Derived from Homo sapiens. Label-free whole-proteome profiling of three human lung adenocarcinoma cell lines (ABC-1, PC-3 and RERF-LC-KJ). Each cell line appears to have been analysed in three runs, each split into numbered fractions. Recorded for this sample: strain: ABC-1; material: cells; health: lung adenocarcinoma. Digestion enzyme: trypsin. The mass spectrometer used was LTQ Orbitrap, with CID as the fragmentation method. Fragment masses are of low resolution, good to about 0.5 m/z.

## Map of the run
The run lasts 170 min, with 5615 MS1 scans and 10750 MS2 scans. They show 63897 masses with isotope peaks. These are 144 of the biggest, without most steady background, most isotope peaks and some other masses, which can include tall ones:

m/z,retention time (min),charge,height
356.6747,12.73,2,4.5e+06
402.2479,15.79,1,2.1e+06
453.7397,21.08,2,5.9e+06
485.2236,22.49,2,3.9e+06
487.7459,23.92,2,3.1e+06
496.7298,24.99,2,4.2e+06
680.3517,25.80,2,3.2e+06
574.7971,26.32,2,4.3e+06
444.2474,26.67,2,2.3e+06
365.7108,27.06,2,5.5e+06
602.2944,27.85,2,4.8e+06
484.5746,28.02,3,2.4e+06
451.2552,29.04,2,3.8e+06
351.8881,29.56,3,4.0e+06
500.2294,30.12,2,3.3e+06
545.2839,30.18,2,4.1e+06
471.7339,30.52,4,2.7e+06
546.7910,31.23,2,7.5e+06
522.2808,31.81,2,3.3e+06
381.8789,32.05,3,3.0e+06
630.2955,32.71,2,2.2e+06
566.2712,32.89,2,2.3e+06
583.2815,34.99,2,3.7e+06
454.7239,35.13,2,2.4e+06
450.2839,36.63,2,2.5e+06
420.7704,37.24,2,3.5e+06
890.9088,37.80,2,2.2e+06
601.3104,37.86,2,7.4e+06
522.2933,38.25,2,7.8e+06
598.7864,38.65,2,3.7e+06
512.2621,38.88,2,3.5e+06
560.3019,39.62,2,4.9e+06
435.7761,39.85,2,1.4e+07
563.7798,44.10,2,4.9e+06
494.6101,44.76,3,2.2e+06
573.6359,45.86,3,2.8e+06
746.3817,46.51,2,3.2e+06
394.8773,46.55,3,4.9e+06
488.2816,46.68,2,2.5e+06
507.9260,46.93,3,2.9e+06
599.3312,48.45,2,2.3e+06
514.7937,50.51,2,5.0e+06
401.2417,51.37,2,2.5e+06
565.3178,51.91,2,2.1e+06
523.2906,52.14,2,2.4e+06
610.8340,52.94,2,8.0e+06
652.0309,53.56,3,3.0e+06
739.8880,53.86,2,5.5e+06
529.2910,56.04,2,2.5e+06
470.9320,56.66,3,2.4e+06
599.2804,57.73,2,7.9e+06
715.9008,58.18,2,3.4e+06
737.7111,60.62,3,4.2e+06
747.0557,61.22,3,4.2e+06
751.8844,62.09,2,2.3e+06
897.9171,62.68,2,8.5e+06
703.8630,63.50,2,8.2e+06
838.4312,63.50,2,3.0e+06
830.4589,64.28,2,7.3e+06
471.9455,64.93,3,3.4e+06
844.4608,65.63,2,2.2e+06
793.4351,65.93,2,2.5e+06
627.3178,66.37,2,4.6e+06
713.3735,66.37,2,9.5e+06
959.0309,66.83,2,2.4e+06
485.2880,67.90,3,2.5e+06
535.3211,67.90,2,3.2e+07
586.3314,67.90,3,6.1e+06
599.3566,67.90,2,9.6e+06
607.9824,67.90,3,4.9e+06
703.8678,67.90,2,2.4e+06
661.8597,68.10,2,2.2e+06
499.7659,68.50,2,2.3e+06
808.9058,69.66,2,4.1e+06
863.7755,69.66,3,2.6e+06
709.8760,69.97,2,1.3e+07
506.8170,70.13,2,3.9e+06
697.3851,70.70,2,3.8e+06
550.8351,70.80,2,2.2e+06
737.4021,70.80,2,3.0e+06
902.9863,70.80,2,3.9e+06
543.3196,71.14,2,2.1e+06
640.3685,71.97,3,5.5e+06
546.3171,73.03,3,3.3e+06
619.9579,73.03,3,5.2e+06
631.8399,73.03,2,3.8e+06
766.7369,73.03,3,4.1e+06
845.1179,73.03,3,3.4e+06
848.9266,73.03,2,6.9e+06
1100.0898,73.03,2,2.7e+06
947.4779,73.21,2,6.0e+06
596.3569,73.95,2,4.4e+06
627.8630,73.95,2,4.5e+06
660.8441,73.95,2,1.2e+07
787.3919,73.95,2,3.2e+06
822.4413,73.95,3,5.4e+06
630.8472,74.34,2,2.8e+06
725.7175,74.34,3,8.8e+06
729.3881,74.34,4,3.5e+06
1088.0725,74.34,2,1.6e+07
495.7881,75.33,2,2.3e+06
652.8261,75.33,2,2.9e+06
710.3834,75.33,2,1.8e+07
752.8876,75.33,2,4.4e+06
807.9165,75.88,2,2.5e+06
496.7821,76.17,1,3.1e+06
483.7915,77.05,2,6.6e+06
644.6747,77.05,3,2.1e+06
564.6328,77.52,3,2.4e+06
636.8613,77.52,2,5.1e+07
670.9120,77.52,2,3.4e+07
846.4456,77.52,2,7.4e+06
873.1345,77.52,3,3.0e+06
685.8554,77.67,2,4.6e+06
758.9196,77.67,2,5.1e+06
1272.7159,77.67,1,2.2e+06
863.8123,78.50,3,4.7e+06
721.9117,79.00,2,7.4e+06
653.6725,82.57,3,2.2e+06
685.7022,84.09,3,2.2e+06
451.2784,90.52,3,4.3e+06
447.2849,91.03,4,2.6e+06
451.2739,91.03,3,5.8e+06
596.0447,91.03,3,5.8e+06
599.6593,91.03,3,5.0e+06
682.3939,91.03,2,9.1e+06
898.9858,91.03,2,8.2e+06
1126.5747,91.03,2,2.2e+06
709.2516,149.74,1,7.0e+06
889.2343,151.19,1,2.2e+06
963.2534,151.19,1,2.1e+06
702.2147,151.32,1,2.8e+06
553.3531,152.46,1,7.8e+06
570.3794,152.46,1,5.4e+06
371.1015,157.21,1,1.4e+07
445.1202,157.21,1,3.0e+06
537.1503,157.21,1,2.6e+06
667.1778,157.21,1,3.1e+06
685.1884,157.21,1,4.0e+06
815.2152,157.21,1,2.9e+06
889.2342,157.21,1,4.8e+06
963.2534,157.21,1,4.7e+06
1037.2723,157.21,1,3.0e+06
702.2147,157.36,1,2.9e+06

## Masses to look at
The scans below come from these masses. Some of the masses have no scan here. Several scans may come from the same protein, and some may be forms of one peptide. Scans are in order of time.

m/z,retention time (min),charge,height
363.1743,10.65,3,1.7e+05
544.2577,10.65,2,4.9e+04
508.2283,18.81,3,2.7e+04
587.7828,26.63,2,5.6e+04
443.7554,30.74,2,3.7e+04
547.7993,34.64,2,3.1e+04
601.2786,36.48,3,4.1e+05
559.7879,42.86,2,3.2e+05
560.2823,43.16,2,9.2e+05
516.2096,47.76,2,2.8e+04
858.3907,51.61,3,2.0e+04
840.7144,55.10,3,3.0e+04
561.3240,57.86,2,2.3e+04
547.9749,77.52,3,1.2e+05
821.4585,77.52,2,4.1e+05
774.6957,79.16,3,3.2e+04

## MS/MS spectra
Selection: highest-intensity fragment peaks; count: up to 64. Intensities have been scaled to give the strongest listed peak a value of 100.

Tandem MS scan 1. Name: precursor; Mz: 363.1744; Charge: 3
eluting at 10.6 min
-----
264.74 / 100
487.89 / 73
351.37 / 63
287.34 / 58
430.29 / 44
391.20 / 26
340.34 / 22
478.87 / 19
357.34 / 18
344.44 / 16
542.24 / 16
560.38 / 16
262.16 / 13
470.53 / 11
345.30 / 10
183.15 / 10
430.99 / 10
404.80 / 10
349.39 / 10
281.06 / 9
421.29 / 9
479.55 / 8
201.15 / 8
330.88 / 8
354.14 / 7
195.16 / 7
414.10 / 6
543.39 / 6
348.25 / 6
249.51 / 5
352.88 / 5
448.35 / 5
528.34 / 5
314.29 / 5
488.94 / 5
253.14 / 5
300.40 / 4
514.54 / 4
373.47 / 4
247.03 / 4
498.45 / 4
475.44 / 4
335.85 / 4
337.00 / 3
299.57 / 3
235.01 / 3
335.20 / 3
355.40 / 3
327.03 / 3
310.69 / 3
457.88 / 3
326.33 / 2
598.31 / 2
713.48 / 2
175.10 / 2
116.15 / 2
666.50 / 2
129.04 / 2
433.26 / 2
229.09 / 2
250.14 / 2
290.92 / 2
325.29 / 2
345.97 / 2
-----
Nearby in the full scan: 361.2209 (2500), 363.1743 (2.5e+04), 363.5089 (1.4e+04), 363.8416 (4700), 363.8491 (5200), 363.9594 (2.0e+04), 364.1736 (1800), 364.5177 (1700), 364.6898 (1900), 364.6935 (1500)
Top candidate: IDHGHHESR - very high
Source protein: Alkaline phosphatase, placental type (ALPP, P05187) (or a close relative)
Peak assignments:
| m/z | ion |
|---|---|
| 175.10 | y1 |
| 262.16 | y2 |
| 391.20 | y3 |
| 528.34 | y4 |
| 264.74 | y4(2+) |
| 430.29 | y7(2+) |
| 287.34 | y7(3+) |
| 487.89 | y8(2+) |
| 229.09 | b2 |
| 560.38 | b5 |
| 281.06 | b5(2+) |
| 349.39 | b6(2+) |
| 421.29 | y7-H2O(2+) |
| 478.87 | y8-H2O(2+) |
| 542.24 | b5-H2O |
| 340.34 | b6-H2O(2+) |
| 404.80 | b7-H2O(2+) |
| 201.15 | a2 |
| 357.34 | parent-H2O(3+) |
| 543.39 | b5-H2O M+1 |

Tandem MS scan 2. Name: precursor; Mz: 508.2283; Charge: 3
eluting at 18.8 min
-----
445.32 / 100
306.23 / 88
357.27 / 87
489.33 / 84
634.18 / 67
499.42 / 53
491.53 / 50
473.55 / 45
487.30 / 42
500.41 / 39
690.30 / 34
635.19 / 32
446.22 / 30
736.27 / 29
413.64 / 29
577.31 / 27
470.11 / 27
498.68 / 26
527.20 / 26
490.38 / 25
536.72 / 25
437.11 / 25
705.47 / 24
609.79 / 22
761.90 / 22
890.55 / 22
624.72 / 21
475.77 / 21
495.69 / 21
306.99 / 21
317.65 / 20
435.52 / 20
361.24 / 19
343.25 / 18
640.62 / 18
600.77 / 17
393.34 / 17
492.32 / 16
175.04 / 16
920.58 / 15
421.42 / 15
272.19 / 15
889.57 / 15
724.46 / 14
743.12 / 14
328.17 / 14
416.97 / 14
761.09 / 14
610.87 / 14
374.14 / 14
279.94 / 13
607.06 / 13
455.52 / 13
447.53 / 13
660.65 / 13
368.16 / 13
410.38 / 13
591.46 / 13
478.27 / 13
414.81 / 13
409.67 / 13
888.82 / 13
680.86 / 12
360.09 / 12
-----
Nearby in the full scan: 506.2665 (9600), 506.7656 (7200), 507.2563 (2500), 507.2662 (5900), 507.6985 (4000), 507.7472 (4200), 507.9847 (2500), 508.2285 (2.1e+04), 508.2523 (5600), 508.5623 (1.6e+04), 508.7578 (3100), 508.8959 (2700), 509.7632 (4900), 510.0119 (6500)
Top candidate: KEEEC[+71.0371]QAGAAEMR - high
Source protein: CDK5 regulatory subunit-associated protein 3 (CDK5RAP3, Q96JB5)
Peak assignments:
| m/z | ion |
|---|---|
| 175.04 | y1 |
| 306.23 | y2 |
| 577.31 | y5 |
| 634.18 | y6 |
| 317.65 | y6(2+) |
| 690.30 | b5 |
| 409.67 | b6(2+) |
| 445.32 | b7(2+) |
| 473.55 | b8(2+) |
| 635.19 | y6 M+1 |

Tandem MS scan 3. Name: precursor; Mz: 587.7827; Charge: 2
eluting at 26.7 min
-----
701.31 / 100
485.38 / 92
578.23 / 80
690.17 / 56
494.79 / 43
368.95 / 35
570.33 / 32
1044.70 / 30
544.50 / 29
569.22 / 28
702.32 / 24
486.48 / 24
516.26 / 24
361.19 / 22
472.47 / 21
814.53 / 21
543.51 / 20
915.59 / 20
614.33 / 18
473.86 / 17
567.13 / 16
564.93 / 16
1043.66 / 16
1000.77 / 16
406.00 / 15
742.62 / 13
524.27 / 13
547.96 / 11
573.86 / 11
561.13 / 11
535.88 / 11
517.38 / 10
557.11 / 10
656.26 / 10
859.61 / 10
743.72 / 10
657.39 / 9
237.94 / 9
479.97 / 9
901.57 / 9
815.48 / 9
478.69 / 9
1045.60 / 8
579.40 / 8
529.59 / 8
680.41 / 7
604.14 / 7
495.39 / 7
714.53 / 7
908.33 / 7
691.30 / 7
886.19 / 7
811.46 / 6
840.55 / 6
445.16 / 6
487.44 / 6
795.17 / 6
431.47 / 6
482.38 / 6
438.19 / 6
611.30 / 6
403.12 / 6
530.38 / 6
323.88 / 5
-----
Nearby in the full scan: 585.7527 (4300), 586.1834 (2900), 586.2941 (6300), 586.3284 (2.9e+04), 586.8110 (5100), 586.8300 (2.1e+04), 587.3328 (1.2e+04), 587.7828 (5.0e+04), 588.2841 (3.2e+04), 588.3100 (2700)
Top candidate: ADC[+71.0371]ISEPVNR - high
Source protein: Glycerol-3-phosphate dehydrogenase, mitochondrial (GPD2, P43304)
Peak assignments:
| m/z | ion |
|---|---|
| 485.38 | y4 |
| 614.33 | y5 |
| 701.31 | y6 |
| 814.53 | y7 |
| 494.79 | y8(2+) |
| 361.19 | b3 |
| 561.13 | b5 |
| 690.17 | b6 |
| 486.48 | y4 M+1 |
| 691.30 | b6 M+1 |
| 702.32 | y6 M+1 |
| 815.48 | y7 M+1 |

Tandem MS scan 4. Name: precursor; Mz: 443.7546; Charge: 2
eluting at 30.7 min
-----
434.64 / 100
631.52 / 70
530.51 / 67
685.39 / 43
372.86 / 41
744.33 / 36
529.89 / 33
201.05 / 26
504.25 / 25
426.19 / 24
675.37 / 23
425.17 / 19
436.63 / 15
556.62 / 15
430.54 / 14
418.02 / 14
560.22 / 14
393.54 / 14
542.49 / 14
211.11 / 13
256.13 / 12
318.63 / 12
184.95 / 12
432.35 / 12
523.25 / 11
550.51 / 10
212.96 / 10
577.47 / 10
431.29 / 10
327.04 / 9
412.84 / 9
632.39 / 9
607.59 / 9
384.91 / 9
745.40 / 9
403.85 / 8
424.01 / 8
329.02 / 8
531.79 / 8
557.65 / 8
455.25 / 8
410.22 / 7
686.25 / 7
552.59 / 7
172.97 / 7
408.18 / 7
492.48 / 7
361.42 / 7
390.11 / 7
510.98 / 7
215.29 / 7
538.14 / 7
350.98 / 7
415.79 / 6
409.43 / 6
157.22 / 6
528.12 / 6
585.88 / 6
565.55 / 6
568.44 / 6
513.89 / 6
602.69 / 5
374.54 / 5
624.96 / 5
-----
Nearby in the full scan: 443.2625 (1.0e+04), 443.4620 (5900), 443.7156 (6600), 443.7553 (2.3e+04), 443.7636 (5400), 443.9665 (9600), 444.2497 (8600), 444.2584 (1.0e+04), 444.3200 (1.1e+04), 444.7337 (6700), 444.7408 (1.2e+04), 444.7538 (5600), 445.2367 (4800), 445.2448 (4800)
Top candidate: AAIAQLN(+0.98)GK - very high
Source protein: RNA-binding protein 14 (RBM14, Q96PK6)
Peak assignments:
| m/z | ion |
|---|---|
| 432.35 | y4 |
| 560.22 | y5 |
| 631.52 | y6 |
| 744.33 | y7 |
| 372.86 | y7(2+) |
| 408.18 | y8(2+) |
| 256.13 | b3 |
| 327.04 | b4 |
| 455.25 | b5 |
| 568.44 | b6 |
| 434.64 | parent-H2O(2+) |
| 632.39 | y6 M+1 |
| 745.40 | y7 M+1 |

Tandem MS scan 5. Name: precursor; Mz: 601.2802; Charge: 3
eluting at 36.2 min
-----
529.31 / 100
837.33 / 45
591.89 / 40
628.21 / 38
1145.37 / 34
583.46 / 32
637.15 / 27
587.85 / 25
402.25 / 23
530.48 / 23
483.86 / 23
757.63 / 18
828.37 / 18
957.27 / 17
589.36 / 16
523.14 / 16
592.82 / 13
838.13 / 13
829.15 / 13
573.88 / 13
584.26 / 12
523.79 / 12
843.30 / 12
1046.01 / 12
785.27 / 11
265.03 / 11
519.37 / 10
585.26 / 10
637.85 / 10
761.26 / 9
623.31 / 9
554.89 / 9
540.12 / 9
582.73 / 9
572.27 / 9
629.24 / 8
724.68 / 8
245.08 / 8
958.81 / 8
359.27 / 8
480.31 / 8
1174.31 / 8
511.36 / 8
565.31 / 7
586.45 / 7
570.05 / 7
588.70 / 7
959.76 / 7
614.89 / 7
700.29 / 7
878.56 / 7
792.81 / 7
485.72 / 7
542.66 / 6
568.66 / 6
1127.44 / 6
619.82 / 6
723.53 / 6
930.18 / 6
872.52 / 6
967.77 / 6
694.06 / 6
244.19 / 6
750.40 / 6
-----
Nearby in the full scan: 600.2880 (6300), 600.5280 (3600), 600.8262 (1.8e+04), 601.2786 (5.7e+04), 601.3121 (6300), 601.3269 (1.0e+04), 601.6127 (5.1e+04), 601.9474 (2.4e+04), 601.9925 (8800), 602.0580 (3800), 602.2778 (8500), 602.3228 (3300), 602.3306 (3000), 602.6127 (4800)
Top candidate: VWELSDIDHDGMLDR with an M+1 precursor - very low; DHFRNDTNTQSFYR with an M+1 precursor - very low
The fragments do not clearly separate these candidates.
Source protein: Epidermal growth factor receptor substrate 15 (EPS15, P42566), if the peptide is right
Peak assignments, taking the likeliest candidate:
| m/z | ion |
|---|---|
| 637.15 | y11(2+) |
| 694.06 | y12(2+) |
| 628.21 | y11-H2O(2+) |
| 843.30 | y7 or b7 |

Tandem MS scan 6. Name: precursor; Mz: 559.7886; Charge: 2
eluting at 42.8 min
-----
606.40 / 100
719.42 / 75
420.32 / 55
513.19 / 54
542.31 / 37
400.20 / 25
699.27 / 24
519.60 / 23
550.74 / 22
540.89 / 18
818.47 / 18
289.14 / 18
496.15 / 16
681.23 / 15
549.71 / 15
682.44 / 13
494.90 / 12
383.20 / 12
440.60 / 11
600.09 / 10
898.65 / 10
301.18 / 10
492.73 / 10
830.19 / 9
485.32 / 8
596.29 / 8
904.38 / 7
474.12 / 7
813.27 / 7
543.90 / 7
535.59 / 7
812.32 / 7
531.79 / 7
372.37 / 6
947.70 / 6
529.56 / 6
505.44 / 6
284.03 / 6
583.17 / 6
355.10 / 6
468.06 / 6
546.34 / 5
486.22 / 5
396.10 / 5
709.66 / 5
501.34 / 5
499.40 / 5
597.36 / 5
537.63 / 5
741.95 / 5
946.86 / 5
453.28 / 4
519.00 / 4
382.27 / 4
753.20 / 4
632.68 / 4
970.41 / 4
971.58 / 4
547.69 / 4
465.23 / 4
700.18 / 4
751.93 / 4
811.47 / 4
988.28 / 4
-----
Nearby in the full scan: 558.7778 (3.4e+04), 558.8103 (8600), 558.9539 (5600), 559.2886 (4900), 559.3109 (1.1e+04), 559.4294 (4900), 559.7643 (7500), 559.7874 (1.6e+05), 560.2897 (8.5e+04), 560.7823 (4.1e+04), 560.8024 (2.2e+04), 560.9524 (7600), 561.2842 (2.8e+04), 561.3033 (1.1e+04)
Top candidate: GNEVISVMNR - very high
Source protein: Alkaline phosphatase, placental type (ALPP, P05187) (or a close relative)
Peak assignments:
| m/z | ion |
|---|---|
| 289.14 | y2 |
| 420.32 | y3 |
| 606.40 | y5 |
| 719.42 | y6 |
| 818.47 | y7 |
| 301.18 | b3 |
| 400.20 | b4 |
| 513.19 | b5 |
| 600.09 | b6 |
| 699.27 | b7 |
| 830.19 | b8 |
| 501.34 | y4-H2O |
| 284.03 | b3-NH3 |
| 382.27 | b4-H2O |
| 383.20 | b4-NH3 |
| 496.15 | b5-NH3 |
| 681.23 | b7-H2O |
| 812.32 | b8-H2O |
| 485.32 | a5 |
| 550.74 | parent-H2O(2+) |
| 700.18 | b7 M+1 |

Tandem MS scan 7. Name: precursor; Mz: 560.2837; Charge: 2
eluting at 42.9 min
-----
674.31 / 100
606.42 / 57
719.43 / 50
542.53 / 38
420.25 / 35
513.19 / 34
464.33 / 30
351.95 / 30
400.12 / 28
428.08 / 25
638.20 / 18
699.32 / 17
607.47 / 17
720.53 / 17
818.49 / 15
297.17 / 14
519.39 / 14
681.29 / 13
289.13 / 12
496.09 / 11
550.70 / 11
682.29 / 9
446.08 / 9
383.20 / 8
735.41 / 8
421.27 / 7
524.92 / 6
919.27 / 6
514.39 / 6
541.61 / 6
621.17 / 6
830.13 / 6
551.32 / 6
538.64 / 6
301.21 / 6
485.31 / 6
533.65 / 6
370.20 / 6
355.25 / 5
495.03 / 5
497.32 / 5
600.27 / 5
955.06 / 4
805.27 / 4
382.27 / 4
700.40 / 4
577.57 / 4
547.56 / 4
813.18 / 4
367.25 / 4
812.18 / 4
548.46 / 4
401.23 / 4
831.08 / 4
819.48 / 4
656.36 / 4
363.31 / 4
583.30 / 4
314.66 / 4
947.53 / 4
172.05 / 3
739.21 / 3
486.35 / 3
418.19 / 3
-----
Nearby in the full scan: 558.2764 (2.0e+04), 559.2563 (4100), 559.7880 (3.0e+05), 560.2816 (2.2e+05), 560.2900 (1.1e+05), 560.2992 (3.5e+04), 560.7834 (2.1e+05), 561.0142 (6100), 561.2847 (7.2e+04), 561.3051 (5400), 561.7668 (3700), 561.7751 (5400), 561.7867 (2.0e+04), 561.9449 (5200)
Top candidate: GNEVISVMNR with an M+1 precursor - high
Source protein: Alkaline phosphatase, placental type (ALPP, P05187) (or a close relative)
Peak assignments:
| m/z | ion |
|---|---|
| 289.13 | y2 |
| 420.25 | y3 |
| 519.39 | y4 |
| 606.42 | y5 |
| 719.43 | y6 |
| 818.49 | y7 |
| 947.53 | y8 |
| 172.05 | b2 |
| 301.21 | b3 |
| 400.12 | b4 |
| 513.19 | b5 |
| 600.27 | b6 |
| 699.32 | b7 |
| 382.27 | b4-H2O |
| 383.20 | b4-NH3 |
| 583.30 | b6-NH3 |
| 681.29 | b7-H2O |
| 485.31 | a5 |
| 550.70 | parent-H2O(2+) |
| 401.23 | b4 M+1 |
| 421.27 | y3 M+1 |
| 514.39 | b5 M+1 |
| 607.47 | y5 M+1 |
| 700.40 | b7 M+1 |
| 720.53 | y6 M+1 |
| 819.48 | y7 M+1 |

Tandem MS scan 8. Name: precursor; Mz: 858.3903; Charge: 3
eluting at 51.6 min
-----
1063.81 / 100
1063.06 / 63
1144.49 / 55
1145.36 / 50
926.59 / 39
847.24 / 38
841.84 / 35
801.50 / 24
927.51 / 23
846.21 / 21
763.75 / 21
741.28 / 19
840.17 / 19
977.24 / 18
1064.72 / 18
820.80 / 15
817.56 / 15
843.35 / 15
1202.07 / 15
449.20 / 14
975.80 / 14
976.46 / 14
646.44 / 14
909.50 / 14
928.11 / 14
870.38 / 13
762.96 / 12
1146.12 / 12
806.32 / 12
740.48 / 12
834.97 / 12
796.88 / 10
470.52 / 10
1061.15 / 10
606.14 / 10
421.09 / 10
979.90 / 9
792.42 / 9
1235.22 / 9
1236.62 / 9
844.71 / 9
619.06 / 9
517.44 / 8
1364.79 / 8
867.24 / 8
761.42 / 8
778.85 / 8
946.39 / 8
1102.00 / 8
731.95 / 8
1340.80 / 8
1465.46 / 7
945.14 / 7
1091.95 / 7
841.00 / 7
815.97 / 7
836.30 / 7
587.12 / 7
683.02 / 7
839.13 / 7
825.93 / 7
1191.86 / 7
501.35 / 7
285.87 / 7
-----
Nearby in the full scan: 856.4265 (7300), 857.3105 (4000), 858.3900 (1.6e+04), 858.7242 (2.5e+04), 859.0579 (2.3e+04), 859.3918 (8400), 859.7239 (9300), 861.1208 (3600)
Top candidate: NGNYC[+71.0371]VLQMDQSYKPDENEVR - high
Source protein: Bifunctional purine biosynthesis protein ATIC (ATIC, P31939)
Peak assignments:
| m/z | ion |
|---|---|
| 517.44 | y4 |
| 646.44 | y5 |
| 761.42 | y6 |
| 1236.62 | y10 |
| 619.06 | y10(2+) |
| 1364.79 | y11 |
| 683.02 | y11(2+) |
| 740.48 | y12(2+) |
| 806.32 | y13(2+) |
| 870.38 | y14(2+) |
| 926.59 | y15(2+) |
| 975.80 | y16(2+) |
| 1063.06 | y17(2+) |
| 1144.49 | y18(2+) |
| 801.50 | y19(3+) |
| 285.87 | b3 |
| 449.20 | b4 |
| 796.88 | y13-H2O(2+) |
| 606.14 | b5-NH3 |
| 946.39 | b8-NH3 |

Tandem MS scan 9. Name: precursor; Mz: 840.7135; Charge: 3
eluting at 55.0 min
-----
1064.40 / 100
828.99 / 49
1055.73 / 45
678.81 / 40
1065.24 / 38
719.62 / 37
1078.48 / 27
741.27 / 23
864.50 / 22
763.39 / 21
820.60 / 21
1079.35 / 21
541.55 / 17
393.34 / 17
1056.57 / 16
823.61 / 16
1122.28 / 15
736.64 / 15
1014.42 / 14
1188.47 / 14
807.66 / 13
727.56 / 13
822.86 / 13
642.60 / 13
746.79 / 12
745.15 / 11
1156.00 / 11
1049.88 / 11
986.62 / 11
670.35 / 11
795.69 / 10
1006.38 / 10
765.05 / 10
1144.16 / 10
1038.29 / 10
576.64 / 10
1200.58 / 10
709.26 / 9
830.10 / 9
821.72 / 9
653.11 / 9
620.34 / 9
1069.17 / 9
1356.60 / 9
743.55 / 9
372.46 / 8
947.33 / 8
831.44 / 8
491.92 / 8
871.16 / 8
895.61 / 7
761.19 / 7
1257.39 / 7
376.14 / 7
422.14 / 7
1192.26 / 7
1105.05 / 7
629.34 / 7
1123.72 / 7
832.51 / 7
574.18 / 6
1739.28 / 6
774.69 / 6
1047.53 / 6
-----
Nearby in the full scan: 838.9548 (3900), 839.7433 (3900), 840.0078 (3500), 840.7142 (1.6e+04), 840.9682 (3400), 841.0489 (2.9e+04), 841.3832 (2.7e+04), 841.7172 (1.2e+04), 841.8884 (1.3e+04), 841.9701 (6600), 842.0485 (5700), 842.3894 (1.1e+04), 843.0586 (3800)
Top candidate: HTQENC[+71.0371]ETWGVNGETGTLVDMK - high
Source protein: T-complex protein 1 subunit gamma (CCT3, P49368)
Peak assignments:
| m/z | ion |
|---|---|
| 393.34 | y3 |
| 763.39 | y7 |
| 864.50 | y8 |
| 1192.26 | y21(2+) |
| 1014.42 | b8 |
| 1200.58 | b9 |
| 1257.39 | b10 |
| 629.34 | b10(2+) |
| 1356.60 | b11 |
| 678.81 | b11(2+) |
| 828.99 | b14(2+) |
| 1064.40 | b19(2+) |
| 1122.28 | b20(2+) |
| 376.14 | y3-NH3 |
| 1055.73 | b19-H2O(2+) |

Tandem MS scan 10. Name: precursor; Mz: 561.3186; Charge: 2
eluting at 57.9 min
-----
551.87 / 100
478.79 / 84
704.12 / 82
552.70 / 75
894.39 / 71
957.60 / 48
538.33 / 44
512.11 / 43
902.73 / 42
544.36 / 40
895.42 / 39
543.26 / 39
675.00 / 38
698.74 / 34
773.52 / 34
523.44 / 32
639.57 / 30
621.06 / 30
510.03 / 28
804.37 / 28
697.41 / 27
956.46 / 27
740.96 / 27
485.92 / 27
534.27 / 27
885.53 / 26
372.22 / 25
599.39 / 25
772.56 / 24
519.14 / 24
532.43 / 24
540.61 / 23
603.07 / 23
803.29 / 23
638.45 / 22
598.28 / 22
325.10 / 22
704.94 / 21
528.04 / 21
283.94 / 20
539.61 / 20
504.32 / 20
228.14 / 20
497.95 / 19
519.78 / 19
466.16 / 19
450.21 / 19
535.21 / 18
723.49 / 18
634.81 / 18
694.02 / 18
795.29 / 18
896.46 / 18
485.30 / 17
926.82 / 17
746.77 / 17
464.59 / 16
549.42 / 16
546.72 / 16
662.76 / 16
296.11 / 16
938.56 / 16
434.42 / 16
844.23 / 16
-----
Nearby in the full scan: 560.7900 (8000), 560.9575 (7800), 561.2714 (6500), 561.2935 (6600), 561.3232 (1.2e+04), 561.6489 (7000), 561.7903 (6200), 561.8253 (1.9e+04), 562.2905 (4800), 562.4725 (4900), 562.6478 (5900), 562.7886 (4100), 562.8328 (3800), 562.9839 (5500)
Top candidate: KVPVVQAYAF - high
Source protein: 5'-nucleotidase (NT5E, P21589)
Peak assignments:
| m/z | ion |
|---|---|
| 599.39 | y5 |
| 894.39 | y8 |
| 228.14 | b2 |
| 325.10 | b3 |
| 523.44 | b5 |
| 885.53 | b8 |
| 956.46 | b9 |
| 478.79 | b9(2+) |
| 938.56 | b9-H2O |
| 551.87 | parent-H2O(2+) |
| 895.42 | y8 M+1 |

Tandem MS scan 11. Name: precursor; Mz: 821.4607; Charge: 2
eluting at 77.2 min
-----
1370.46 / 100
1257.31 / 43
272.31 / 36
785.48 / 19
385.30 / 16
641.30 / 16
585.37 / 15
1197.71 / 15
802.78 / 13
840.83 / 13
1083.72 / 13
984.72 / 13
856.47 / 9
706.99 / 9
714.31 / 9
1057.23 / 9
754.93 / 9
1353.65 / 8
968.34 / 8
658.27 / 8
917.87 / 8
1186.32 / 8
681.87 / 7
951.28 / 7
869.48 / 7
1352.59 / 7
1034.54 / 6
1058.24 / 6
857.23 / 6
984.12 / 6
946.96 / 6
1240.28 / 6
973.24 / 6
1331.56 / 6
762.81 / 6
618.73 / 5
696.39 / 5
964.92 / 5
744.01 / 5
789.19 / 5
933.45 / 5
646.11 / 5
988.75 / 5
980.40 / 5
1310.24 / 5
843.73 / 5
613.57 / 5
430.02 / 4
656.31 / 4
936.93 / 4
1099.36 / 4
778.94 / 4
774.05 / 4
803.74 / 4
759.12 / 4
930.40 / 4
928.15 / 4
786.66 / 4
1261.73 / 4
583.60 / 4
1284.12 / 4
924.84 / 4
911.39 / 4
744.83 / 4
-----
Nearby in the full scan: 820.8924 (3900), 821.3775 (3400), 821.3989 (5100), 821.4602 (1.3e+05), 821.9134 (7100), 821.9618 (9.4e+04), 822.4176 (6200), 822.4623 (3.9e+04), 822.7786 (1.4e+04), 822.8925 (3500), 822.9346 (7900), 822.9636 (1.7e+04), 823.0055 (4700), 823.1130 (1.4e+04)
Top candidate: LAFLNVQAAEEALPR - very high
Source protein: Glycerol-3-phosphate dehydrogenase, mitochondrial (GPD2, P43304)
Peak assignments:
| m/z | ion |
|---|---|
| 272.31 | y2 |
| 385.30 | y3 |
| 585.37 | y5 |
| 714.31 | y6 |
| 785.48 | y7 |
| 856.47 | y8 |
| 984.72 | y9 |
| 1083.72 | y10 |
| 1197.71 | y11 |
| 658.27 | b6 |
| 1370.46 | b13 |
| 696.39 | y6-H2O |
| 641.30 | b6-NH3 |
| 911.39 | b9-NH3 |
| 1353.65 | b13-NH3 |

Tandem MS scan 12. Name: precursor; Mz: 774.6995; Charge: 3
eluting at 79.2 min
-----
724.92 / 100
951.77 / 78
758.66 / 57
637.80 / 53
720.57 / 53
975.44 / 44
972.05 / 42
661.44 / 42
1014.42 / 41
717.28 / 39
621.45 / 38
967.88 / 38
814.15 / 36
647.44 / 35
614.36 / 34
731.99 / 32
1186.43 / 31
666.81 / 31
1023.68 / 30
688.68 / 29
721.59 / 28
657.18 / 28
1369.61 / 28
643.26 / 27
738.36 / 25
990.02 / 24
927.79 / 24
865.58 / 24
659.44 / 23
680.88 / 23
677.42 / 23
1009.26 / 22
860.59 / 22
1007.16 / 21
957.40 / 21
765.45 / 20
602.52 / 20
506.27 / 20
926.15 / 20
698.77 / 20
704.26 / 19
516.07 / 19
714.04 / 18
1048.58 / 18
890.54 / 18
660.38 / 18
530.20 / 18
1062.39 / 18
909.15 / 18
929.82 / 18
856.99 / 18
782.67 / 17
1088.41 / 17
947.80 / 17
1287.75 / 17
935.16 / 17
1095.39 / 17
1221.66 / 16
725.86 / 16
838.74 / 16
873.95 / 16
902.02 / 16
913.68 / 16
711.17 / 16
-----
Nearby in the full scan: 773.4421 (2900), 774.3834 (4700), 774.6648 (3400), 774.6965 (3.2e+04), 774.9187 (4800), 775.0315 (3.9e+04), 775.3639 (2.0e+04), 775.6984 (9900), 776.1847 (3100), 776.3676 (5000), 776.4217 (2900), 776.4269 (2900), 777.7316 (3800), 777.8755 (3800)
Top candidate: MAEDEAETIGNLIEEC[+71.0371]GGLEK - high
Source protein: Importin subunit alpha-3 (KPNA4, O00629)
Peak assignments:
| m/z | ion |
|---|---|
| 677.42 | y6 |
| 1048.58 | y9 |
| 666.81 | y12(2+) |
| 838.74 | y15(2+) |
| 873.95 | y16(2+) |
| 647.44 | b6 |
| 637.80 | b12(2+) |
| 758.66 | b14(2+) |
| 967.88 | b18(2+) |
| 1088.41 | b20(2+) |
| 1369.61 | b13-H2O |

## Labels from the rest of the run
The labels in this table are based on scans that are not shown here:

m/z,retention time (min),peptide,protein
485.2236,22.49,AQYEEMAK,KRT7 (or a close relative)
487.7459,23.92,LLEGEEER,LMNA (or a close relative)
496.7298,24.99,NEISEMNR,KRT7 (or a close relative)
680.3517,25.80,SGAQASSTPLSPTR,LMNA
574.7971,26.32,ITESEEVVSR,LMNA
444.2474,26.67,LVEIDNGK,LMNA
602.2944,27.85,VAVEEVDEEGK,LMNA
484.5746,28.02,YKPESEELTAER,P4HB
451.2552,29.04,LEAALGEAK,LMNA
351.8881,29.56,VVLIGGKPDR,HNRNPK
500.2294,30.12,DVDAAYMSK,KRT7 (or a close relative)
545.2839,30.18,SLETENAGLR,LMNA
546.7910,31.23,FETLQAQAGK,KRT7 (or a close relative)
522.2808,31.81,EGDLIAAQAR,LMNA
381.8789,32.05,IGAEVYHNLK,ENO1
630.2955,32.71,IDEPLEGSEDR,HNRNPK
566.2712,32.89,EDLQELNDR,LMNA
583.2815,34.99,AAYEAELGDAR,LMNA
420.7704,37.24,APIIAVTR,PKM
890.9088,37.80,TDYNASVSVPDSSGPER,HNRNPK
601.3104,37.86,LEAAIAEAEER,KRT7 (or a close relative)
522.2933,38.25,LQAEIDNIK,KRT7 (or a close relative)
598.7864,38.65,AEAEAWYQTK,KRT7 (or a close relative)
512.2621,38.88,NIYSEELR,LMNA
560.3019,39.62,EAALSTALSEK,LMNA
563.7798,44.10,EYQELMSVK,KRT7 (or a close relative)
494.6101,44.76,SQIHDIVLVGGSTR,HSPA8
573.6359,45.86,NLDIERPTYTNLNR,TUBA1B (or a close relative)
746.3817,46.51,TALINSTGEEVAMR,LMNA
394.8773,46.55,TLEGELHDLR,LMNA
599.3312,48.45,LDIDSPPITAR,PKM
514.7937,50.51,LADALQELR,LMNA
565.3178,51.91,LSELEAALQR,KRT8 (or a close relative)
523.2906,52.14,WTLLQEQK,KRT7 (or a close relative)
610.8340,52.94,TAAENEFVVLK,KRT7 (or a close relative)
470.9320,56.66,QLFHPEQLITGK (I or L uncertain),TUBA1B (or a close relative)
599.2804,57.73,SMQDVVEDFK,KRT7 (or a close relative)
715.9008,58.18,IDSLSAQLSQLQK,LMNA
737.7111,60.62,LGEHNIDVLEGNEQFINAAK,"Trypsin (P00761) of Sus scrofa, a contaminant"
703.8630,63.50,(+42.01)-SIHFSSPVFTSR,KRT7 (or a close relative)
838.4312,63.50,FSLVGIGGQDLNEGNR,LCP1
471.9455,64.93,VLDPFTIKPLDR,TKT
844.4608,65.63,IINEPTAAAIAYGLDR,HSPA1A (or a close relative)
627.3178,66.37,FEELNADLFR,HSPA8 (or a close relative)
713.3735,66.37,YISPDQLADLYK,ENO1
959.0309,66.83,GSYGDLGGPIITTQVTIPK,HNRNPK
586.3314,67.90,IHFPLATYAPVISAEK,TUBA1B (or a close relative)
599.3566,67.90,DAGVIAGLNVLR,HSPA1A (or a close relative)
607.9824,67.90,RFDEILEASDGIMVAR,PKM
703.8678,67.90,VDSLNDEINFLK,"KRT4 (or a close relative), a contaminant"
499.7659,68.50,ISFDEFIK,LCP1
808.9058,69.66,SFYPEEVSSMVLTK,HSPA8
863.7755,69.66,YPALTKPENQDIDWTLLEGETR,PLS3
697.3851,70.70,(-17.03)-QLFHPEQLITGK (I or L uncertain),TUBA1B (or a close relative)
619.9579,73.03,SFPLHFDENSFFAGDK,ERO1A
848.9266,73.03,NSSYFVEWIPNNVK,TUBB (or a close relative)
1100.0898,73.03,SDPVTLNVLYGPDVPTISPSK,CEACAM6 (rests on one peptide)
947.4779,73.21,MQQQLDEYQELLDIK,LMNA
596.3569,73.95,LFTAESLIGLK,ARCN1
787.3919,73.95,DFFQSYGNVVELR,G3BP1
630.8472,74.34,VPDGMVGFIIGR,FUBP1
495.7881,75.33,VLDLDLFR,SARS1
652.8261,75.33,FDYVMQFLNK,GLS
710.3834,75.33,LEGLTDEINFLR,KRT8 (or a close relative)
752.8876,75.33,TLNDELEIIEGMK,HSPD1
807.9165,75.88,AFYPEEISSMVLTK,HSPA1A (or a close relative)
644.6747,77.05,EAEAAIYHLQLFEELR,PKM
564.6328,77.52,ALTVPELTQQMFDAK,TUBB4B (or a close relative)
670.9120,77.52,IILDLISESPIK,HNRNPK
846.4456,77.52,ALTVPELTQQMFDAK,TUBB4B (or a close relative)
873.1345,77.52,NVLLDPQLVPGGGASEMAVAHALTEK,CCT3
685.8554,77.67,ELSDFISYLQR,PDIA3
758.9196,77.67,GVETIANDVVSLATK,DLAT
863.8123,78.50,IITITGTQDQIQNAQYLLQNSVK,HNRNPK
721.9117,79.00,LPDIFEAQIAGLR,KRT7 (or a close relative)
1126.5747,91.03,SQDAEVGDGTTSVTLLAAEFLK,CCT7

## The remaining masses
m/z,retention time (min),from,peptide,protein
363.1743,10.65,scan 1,IDHGHHESR,ALPP (or a close relative)
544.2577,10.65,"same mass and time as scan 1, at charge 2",IDHGHHESR,ALPP (or a close relative)
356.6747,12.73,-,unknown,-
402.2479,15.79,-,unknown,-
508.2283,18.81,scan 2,KEEEC[+71.0371]QAGAAEMR,CDK5RAP3
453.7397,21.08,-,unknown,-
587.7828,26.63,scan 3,ADC[+71.0371]ISEPVNR,GPD2
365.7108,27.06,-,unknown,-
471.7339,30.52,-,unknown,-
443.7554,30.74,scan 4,AAIAQLN(+0.98)GK,RBM14
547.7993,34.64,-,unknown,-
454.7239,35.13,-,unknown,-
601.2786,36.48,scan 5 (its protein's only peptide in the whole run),VWELSDIDHDGMLDR with an M+1 precursor (only a guess),"EPS15, if the peptide is right (rests on one peptide)"
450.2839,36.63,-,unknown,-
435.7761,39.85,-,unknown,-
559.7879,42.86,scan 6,GNEVISVMNR,ALPP (or a close relative)
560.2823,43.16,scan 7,GNEVISVMNR with an M+1 precursor,ALPP (or a close relative)
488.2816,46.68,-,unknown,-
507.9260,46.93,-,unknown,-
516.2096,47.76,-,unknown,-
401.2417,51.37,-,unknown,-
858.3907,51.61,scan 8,NGNYC[+71.0371]VLQMDQSYKPDENEVR,ATIC
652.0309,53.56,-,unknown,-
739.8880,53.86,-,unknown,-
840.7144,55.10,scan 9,HTQENC[+71.0371]ETWGVNGETGTLVDMK,CCT3
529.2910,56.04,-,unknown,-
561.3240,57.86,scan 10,KVPVVQAYAF,NT5E
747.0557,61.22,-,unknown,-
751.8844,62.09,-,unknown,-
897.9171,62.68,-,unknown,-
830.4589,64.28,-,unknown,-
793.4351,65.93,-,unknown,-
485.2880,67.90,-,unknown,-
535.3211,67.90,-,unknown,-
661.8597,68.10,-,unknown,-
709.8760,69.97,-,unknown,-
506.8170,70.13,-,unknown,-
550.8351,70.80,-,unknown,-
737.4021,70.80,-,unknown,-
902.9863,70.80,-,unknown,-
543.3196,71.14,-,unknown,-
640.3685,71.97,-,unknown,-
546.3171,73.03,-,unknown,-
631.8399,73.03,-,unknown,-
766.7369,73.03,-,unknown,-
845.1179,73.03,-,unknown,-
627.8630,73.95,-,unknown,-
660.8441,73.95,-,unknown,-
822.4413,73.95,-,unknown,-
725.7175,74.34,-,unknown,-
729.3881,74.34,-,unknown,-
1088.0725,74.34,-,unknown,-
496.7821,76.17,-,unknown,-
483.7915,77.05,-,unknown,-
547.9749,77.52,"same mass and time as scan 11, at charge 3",LAFLNVQAAEEALPR,GPD2
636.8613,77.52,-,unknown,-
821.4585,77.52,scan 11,LAFLNVQAAEEALPR,GPD2
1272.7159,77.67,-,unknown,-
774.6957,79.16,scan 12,MAEDEAETIGNLIEEC[+71.0371]GGLEK,KPNA4
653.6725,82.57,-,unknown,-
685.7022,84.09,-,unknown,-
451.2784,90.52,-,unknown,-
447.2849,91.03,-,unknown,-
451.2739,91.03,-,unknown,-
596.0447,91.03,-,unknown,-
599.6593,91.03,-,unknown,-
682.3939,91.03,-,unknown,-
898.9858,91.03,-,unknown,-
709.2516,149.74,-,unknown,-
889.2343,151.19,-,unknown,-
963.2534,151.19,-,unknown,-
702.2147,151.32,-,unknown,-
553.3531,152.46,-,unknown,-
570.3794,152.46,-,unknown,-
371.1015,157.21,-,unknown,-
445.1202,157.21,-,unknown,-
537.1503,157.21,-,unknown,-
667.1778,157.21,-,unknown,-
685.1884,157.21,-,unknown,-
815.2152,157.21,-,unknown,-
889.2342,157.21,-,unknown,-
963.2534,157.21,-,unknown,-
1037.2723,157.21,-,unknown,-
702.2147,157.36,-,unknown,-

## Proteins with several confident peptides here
- Scans 1, 6 and 7: 2 peptides of Alkaline phosphatase, placental type (ALPP, P05187). These scans cover residues 148-157 and 337-345 of its 535 residues. Each could also come from a close relative.
- Scans 3 and 11: 2 peptides of Glycerol-3-phosphate dehydrogenase, mitochondrial (GPD2, P43304). These scans cover residues 43-52 and 558-572 of its 727 residues.